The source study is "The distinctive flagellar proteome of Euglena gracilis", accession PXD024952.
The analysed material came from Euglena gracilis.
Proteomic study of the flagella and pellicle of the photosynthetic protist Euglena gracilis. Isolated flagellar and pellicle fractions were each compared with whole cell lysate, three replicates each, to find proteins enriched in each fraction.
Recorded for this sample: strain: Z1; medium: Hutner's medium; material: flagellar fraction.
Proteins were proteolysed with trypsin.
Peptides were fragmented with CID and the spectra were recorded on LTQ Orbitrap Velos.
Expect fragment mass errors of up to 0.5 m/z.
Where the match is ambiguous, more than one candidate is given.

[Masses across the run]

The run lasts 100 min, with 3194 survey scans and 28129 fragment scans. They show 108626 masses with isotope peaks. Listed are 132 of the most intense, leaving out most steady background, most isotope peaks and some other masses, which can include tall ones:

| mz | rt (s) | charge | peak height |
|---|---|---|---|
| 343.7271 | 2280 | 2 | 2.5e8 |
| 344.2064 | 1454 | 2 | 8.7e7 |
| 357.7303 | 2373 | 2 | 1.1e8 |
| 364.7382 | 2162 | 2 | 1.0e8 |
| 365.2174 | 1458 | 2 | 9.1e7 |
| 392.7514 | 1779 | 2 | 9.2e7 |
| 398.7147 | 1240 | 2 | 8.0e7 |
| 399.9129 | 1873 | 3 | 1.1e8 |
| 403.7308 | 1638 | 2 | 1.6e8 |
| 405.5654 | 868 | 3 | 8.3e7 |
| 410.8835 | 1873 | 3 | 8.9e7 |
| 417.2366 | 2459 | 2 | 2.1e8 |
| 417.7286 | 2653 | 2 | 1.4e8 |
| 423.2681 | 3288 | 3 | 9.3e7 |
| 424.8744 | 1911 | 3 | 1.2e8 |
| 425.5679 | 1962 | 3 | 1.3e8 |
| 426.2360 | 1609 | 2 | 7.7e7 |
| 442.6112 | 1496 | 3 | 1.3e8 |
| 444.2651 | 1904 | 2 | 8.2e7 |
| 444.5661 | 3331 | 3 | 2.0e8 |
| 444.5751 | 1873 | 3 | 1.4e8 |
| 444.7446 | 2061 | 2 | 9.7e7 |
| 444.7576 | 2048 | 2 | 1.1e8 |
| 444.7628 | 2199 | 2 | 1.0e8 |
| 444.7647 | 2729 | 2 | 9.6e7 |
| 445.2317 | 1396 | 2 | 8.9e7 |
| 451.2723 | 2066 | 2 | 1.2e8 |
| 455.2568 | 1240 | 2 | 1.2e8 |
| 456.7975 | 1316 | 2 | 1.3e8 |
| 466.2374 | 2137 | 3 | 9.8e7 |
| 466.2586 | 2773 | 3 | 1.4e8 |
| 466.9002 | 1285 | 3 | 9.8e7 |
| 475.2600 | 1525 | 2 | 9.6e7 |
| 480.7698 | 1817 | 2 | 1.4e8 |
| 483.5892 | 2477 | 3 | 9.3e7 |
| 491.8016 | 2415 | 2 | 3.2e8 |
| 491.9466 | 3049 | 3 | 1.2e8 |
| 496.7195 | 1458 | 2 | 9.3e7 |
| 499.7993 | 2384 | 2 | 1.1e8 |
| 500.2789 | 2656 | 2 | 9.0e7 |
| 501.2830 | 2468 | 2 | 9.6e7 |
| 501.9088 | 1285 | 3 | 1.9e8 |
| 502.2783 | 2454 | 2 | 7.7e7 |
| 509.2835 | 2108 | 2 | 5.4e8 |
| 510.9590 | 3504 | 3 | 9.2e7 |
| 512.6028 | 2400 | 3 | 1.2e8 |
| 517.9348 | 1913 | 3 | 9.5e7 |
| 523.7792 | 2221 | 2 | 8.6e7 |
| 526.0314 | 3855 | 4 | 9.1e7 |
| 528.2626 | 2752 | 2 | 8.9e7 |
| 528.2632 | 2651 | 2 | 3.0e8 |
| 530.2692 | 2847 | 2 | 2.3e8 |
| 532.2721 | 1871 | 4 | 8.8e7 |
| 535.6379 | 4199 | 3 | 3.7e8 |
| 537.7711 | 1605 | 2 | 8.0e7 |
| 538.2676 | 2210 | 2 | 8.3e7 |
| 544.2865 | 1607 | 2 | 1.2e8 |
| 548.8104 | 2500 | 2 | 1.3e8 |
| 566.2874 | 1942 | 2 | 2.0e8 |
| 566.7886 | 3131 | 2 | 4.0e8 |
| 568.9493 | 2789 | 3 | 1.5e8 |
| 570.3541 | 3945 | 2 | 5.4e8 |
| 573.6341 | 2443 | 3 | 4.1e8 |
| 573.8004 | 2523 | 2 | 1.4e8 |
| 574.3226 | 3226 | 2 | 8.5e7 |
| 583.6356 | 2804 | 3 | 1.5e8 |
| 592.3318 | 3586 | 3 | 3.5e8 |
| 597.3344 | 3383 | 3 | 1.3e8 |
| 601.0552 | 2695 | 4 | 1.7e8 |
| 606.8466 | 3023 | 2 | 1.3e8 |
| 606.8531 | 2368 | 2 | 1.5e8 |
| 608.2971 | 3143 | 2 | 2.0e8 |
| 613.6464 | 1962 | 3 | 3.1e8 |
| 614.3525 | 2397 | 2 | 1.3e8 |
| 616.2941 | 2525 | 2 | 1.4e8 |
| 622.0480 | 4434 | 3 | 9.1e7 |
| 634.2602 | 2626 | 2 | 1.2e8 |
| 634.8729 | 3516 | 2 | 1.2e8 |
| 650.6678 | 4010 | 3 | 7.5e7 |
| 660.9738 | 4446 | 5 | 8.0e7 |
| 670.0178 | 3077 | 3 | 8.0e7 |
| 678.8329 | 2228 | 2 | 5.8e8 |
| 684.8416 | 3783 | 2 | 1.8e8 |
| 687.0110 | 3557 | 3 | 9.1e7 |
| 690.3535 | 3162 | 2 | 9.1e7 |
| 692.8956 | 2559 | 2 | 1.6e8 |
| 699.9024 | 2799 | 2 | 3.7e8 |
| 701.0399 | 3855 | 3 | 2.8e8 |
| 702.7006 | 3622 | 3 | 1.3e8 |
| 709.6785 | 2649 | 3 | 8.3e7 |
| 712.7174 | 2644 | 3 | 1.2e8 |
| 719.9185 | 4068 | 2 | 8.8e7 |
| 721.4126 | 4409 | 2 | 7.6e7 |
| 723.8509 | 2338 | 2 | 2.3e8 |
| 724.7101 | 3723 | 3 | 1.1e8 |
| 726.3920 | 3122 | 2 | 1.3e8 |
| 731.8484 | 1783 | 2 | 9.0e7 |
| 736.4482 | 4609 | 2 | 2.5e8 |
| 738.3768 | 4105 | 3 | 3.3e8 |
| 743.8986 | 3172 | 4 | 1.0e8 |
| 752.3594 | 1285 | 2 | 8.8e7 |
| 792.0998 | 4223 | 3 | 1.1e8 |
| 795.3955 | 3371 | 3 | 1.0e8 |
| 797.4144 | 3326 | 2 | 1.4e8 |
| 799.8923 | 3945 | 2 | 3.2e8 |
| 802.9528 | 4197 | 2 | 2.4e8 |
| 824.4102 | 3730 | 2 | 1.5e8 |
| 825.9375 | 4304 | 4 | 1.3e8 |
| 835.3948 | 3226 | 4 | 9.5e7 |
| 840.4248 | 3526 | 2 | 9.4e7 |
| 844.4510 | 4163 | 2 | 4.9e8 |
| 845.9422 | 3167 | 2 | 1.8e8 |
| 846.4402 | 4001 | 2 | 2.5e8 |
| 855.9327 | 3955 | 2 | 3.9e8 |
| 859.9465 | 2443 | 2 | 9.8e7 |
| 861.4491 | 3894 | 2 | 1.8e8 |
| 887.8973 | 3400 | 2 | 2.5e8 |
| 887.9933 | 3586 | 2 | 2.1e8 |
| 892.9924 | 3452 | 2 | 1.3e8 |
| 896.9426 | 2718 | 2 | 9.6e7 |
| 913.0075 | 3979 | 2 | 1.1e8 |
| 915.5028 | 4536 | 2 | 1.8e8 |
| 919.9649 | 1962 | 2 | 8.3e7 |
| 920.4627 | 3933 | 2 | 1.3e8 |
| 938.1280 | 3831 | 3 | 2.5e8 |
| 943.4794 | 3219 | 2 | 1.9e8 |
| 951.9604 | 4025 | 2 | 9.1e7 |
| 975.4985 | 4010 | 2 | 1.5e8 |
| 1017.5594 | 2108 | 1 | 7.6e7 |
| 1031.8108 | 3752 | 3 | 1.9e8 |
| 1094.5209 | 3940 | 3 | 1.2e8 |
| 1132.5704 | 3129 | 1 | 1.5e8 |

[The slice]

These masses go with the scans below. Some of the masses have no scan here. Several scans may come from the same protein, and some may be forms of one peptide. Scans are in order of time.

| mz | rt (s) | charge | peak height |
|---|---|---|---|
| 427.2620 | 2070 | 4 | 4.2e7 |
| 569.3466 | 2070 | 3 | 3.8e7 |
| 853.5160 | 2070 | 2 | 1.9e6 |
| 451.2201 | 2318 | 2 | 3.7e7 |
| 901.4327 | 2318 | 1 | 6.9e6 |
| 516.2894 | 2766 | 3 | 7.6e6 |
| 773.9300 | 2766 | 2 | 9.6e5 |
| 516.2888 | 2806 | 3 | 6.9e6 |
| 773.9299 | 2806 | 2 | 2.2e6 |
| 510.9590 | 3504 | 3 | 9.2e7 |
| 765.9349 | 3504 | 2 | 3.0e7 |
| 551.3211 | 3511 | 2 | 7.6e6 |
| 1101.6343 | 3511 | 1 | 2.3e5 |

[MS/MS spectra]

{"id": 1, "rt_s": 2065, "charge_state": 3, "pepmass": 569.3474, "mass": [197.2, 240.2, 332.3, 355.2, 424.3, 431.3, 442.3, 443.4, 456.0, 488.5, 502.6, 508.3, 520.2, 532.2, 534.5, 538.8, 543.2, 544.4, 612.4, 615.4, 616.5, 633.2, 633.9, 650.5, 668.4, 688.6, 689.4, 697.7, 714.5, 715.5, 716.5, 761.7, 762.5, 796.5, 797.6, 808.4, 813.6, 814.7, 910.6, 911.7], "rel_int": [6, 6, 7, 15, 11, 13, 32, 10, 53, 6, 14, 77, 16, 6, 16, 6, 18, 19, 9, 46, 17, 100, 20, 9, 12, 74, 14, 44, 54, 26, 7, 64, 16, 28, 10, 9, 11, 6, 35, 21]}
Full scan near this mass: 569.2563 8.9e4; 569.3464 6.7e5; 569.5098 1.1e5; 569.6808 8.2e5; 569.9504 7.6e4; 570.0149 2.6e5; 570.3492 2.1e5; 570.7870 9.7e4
Assigned peaks: y4 = 332.3, y5 = 431.3, y6 = 544.4, y7 = 615.4, y8 = 714.5, y9 = 813.6, y10 = 910.6, y10 2+ = 456.0, y11 2+ = 520.2, y13 2+ = 633.2, y14 2+ = 697.7, y15 2+ = 761.7, y15 3+ = 508.3, b4 = 442.3, b6 = 668.4, b7 = 796.5, b4-H2O = 424.3, b6-H2O = 650.5, b4 isotope = 443.4, y7 isotope = 616.5, y8 isotope = 715.5, b7 isotope = 797.6, y9 isotope = 814.7, y10 isotope = 911.7
Sequence: ALKEPEKPVVAIVGGAK
Confidence in the match: 99%

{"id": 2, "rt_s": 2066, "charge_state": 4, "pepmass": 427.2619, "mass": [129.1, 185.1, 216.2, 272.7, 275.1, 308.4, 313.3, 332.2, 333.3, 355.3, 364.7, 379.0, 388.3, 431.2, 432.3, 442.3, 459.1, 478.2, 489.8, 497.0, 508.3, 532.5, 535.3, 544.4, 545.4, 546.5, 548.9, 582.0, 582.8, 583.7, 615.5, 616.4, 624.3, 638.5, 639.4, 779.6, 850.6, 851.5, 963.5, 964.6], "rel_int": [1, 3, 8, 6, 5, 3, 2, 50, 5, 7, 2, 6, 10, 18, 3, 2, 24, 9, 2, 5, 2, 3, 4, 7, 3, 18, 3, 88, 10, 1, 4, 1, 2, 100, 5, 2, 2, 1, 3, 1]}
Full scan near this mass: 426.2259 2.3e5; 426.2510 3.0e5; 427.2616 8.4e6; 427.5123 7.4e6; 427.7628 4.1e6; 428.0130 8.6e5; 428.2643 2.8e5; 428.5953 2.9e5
The same neutral mass as scan 1, in a different charge state and at about the same time. Recurring here: scan 1's b4, y4, y5, y6 and y7.
Assigned peaks: y3 = 275.1, y4 = 332.2, y5 = 431.2, y5 2+ = 216.2, y6 = 544.4, y6 2+ = 272.7, y7 = 615.5, y7 2+ = 308.4, b2 = 185.1, b3 = 313.3, b4 = 442.3, b10 2+ = 546.5, b11 2+ = 582.0, b11 3+ = 388.3, b12 2+ = 638.5, b13 3+ = 459.1, b14 3+ = 478.2, y5 isotope = 432.3, y6 isotope = 545.4, y7 isotope = 616.4
Sequence: ALKEPEKPVVAIVGGAK
Confidence in the match: 99%

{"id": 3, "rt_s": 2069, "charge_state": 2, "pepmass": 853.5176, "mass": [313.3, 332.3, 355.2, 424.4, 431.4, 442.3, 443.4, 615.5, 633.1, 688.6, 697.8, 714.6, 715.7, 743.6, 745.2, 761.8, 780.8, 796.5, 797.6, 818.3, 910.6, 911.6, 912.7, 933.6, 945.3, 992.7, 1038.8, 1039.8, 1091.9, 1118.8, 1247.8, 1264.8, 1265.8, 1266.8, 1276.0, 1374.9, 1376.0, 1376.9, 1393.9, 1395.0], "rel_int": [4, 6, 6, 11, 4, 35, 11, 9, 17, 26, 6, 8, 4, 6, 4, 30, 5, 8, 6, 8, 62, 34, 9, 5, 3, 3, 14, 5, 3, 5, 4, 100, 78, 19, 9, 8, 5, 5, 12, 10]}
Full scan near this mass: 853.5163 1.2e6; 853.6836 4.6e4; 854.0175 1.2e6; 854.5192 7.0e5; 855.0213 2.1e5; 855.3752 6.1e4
Same neutral mass as scan 1, at another charge and at about the same time. Recurring here: that scan's b7, y4, y5, y7, y8, y10, y13 2+ and y15 2+.
Assigned peaks: y4 = 332.3, y5 = 431.4, y7 = 615.5, y8 = 714.6, y10 = 910.6, y11 = 1038.8, y13 = 1264.8, y13 2+ = 633.1, y14 = 1393.9, y15 2+ = 761.8, y16 2+ = 818.3, b3 = 313.3, b4 = 442.3, b7 = 796.5, b9 = 992.7, b10 = 1091.9, b12 = 1276.0, b13 = 1374.9, b15 2+ = 745.2, b4-H2O = 424.4, b4 isotope = 443.4, y8 isotope = 715.7, y10 isotope = 911.6, y11 isotope = 1039.8, y13 isotope = 1265.8, y14 isotope = 1395.0
Sequence: ALKEPEKPVVAIVGGAK
Confidence in the match: 99%

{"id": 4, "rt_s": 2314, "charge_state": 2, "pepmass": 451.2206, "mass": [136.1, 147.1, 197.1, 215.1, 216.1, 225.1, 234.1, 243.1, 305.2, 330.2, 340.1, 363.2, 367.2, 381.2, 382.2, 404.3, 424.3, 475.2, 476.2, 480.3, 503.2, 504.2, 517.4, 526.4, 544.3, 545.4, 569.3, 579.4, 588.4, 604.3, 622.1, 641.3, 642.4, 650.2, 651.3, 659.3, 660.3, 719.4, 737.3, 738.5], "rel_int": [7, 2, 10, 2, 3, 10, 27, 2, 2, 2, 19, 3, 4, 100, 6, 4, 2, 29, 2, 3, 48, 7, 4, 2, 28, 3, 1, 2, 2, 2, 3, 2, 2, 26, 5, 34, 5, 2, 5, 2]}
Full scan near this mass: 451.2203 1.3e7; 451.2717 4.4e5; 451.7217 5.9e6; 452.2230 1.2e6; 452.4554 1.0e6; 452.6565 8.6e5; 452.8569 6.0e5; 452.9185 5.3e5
Assigned peaks: y1 = 147.1, y2 = 234.1, y3 = 381.2, y4 = 544.3, y5 = 659.3, y2-H2O = 216.1, y3-H2O = 363.2, y5-H2O = 641.3, b2-H2O = 225.1, b3-H2O = 340.1, b4-H2O = 503.2, b5-H2O = 650.2, b6-H2O = 737.3, a2 = 215.1, Imm-Y = 136.1, y3 isotope = 382.2, b4-H2O isotope = 504.2, y4 isotope = 545.4, b5-H2O isotope = 651.3, y5 isotope = 660.3, b6-H2O isotope = 738.5
Sequence: EIDYFSK
Confidence in the match: 99%

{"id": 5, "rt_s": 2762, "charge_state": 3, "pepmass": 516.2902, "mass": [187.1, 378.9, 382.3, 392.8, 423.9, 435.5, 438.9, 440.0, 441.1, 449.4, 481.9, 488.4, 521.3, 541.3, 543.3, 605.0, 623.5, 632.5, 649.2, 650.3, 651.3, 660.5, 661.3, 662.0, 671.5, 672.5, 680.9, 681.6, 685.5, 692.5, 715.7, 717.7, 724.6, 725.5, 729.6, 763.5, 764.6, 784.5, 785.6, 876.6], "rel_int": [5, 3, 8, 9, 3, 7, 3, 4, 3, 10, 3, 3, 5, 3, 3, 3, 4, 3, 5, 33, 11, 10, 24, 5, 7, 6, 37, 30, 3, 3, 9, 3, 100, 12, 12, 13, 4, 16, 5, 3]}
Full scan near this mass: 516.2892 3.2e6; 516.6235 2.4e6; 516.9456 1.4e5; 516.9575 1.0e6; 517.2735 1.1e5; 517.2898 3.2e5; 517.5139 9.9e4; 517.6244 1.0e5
Assigned peaks: y4 = 521.3, y5 = 650.3, y6 = 763.5, y6 2+ = 382.3, y7 = 876.6, y7 2+ = 438.9, y10 2+ = 623.5, y11 2+ = 680.9, y12 2+ = 724.6, b2 = 187.1, b5 = 543.3, b6 = 671.5, b7 = 784.5, b7 2+ = 392.8, b8 2+ = 449.4, y5 isotope = 651.3, y6 isotope = 764.6, b7 isotope = 785.6
Sequence: VSDKIQLLENM(+15.99)LK
Confidence in the match: 99%

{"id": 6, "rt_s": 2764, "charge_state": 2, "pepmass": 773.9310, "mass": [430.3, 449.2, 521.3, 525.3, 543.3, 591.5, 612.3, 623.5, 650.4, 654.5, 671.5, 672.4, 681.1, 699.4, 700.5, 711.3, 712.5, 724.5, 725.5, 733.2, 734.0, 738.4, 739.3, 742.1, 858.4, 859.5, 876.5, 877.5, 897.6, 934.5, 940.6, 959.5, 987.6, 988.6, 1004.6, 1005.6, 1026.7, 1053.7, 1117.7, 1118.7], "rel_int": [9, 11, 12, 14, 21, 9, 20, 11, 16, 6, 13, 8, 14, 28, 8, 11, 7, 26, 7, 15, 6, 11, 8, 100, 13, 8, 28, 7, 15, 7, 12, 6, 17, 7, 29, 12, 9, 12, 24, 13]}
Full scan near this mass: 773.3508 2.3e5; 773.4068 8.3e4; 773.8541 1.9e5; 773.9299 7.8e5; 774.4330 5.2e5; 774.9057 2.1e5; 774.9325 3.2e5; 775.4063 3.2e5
Same neutral mass as scan 5, at another charge and at about the same time. Shared peaks include that scan's b5, b6, y4, y5, y7, y10 2+, y11 2+ and y12 2+.
Assigned peaks: y4 = 521.3, y5 = 650.4, y7 = 876.5, y8 = 1004.6, y9 = 1117.7, y10 2+ = 623.5, y11 2+ = 681.1, y12 2+ = 724.5, b4 = 430.3, b5 = 543.3, b6 = 671.5, b8 = 897.6, b9 = 1026.7, y8-NH3 = 987.6, b5-H2O = 525.3, b6-NH3 = 654.5, y7 isotope = 877.5, y8-NH3 isotope = 988.6, y8 isotope = 1005.6, y9 isotope = 1118.7
Sequence: VSDKIQLLENM(+15.99)LK
Confidence in the match: 99%

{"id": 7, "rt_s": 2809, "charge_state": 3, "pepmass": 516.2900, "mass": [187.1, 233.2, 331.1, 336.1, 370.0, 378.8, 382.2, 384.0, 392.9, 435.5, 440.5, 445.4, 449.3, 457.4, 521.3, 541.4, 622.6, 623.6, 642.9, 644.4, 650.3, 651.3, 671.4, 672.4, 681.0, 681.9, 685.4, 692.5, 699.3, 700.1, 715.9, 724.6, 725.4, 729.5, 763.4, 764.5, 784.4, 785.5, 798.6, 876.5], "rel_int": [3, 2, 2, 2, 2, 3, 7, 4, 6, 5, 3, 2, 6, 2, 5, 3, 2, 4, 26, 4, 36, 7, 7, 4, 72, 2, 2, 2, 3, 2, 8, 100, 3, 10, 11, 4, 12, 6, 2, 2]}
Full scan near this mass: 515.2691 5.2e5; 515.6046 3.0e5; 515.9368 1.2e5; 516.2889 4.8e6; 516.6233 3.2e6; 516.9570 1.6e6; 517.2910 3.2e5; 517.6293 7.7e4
The same precursor as scan 5. The peaks in common include scan 5's y4, y5, y6, y6 2+, y7, y10 2+, y11 2+ and y12 2+.
Assigned peaks: y4 = 521.3, y5 = 650.3, y6 = 763.4, y6 2+ = 382.2, y7 = 876.5, y10 2+ = 623.6, y11 2+ = 681.0, y12 2+ = 724.6, b2 = 187.1, b6 = 671.4, b7 = 784.4, b7 2+ = 392.9, b8 2+ = 449.3, b11 2+ = 644.4, y5 isotope = 651.3, b6 isotope = 672.4, y6 isotope = 764.5, b7 isotope = 785.5
Sequence: VSDKIQLLENM(+15.99)LK
Confidence in the match: 99%

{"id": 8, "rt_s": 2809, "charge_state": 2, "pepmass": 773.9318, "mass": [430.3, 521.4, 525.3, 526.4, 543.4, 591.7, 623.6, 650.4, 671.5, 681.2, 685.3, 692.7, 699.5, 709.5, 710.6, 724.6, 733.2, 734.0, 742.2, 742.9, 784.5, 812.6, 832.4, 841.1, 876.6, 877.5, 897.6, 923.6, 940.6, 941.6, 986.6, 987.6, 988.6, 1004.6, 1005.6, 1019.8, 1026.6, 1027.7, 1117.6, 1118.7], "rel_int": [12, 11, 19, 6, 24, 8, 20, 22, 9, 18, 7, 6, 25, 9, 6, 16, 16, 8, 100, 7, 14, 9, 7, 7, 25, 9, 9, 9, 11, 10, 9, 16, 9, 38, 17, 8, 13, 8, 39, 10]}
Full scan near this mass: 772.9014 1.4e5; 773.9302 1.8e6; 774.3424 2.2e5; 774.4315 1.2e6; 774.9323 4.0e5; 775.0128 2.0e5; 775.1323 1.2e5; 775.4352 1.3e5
Same neutral mass as scan 5, in a different charge state. The peaks in common include that scan's b6, b7, y4, y5, y7, y10 2+, y11 2+ and y12 2+.
Assigned peaks: y4 = 521.4, y5 = 650.4, y7 = 876.6, y8 = 1004.6, y9 = 1117.6, y10 2+ = 623.6, y11 2+ = 681.2, y12 2+ = 724.6, b4 = 430.3, b5 = 543.4, b6 = 671.5, b7 = 784.5, b8 = 897.6, b9 = 1026.6, y8-H2O = 986.6, y8-NH3 = 987.6, b5-H2O = 525.3, y7 isotope = 877.5, y8-NH3 isotope = 988.6, y8 isotope = 1005.6, b9 isotope = 1027.7, y9 isotope = 1118.7
Sequence: VSDKIQLLENM(+15.99)LK
Confidence in the match: 99%

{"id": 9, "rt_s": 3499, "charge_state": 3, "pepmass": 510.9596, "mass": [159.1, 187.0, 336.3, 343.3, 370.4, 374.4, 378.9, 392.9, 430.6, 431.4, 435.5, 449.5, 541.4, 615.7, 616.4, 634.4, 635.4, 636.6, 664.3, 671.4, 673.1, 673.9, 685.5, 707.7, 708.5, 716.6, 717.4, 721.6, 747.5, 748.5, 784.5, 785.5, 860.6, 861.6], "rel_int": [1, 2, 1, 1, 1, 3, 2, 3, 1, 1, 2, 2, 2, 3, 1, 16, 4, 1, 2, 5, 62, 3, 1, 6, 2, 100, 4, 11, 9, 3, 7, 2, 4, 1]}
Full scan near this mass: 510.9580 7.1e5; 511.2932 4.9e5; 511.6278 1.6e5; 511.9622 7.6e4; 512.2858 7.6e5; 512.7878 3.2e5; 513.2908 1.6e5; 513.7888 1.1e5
Against scan 6, this peptide measures about 15.99 Da lighter. Shared peaks include scan 6's b6. Moved by the same mass, divided by the ion's charge: that scan's y5 to 634.4, y7 to 860.6, y10 2+ to 615.7, y11 2+ to 673.1, y12 2+ to 716.6.
Assigned peaks: y5 = 634.4, y6 = 747.5, y7 = 860.6, y10 2+ = 615.7, y11 2+ = 673.1, y12 2+ = 716.6, b2 = 187.0, b6 = 671.4, b7 = 784.5, b7 2+ = 392.9, y5 isotope = 635.4, y6 isotope = 748.5, b7 isotope = 785.5, y7 isotope = 861.6
Sequence: VSDKIQLLENMLK
Confidence in the match: 99%

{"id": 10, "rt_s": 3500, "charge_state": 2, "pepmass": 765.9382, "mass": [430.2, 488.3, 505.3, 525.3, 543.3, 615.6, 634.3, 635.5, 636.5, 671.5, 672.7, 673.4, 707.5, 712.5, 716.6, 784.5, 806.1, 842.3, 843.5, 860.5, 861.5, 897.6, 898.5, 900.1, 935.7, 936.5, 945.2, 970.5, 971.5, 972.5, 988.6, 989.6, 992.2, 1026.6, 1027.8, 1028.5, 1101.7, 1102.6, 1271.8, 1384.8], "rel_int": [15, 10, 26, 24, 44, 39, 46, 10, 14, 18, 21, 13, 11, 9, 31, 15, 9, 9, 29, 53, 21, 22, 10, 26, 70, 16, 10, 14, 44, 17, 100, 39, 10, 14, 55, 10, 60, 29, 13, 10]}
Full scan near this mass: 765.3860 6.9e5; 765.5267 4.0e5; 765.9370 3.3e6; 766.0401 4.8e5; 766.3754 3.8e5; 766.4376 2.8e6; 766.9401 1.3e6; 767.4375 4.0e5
Same neutral mass as scan 9, at another charge and at about the same time. Shared peaks include scan 9's b6, b7, y5, y7, y10 2+ and y12 2+.
Assigned peaks: y4 = 505.3, y5 = 634.3, y7 = 860.5, y8 = 988.6, y9 = 1101.7, y10 2+ = 615.6, y12 2+ = 716.6, b4 = 430.2, b5 = 543.3, b6 = 671.5, b7 = 784.5, b8 = 897.6, b9 = 1026.6, b11 = 1271.8, b11 2+ = 636.5, b12 = 1384.8, y4-NH3 = 488.3, y7-NH3 = 843.5, y8-H2O = 970.5, y8-NH3 = 971.5, y12-H2O 2+ = 707.5, b5-H2O = 525.3, y5 isotope = 635.5, y7 isotope = 861.5, b8 isotope = 898.5, y8-NH3 isotope = 972.5, y8 isotope = 989.6, y9 isotope = 1102.6
Sequence: VSDKIQLLENMLK
Confidence in the match: 99%

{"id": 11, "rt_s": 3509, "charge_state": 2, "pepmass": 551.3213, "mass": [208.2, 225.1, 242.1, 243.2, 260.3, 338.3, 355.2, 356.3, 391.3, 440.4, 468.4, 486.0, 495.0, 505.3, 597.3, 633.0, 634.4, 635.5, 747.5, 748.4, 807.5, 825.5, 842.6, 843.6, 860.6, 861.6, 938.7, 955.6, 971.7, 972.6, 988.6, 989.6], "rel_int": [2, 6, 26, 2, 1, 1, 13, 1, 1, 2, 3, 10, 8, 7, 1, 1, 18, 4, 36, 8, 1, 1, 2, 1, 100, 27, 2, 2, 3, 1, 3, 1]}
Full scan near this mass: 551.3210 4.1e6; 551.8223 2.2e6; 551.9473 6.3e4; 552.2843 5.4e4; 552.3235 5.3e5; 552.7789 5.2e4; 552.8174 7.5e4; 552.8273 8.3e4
Compared with scan 9, this peptide measures about 429.23 Da lighter. The peaks in common include scan 9's y5, y6 and y7. Moved by the same mass: scan 9's b6 to 242.1 (b2 here), b7 to 355.2 (b3 here).
Assigned peaks: y2 = 260.3, y3 = 391.3, y4 = 505.3, y5 = 634.4, y6 = 747.5, y7 = 860.6, y8 = 988.6, y8 2+ = 495.0, b2 = 242.1, b3 = 355.2, b4 = 468.4, y8-NH3 = 971.7, y8-H2O 2+ = 486.0, b2-NH3 = 225.1, b3-NH3 = 338.3, b3 isotope = 356.3, y5 isotope = 635.5, y6 isotope = 748.4, y7 isotope = 861.6, y8-NH3 isotope = 972.6, y8 isotope = 989.6
Sequence: IQLLENMLK
Confidence in the match: 99%

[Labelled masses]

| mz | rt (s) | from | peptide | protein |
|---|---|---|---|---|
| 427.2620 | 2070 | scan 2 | ALKEPEKPVVAIVGGAK | PGKS |
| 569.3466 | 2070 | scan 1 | ALKEPEKPVVAIVGGAK | PGKS |
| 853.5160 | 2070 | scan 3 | ALKEPEKPVVAIVGGAK | PGKS |
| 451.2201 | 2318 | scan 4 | EIDYFSK | PGKS |
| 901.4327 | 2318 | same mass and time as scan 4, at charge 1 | EIDYFSK | PGKS |
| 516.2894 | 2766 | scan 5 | VSDKIQLLENM(+15.99)LK | PGKS |
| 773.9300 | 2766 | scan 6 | VSDKIQLLENM(+15.99)LK | PGKS |
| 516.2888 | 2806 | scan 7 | VSDKIQLLENM(+15.99)LK | PGKS |
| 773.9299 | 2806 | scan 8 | VSDKIQLLENM(+15.99)LK | PGKS |
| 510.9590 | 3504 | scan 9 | VSDKIQLLENMLK | PGKS |
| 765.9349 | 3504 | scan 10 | VSDKIQLLENMLK | PGKS |
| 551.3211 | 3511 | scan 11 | IQLLENMLK | PGKS |
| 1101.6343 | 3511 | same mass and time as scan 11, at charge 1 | IQLLENMLK | PGKS |

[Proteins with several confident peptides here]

- Scans 1, 2, 3, 4, 5, 6, 7, 8, 9, 10 and 11: 4 peptides of Phosphoglycerate kinase (PGKS, Q66PT2, Euglena gracilis). These scans cover residues 184-220 of its 414 residues.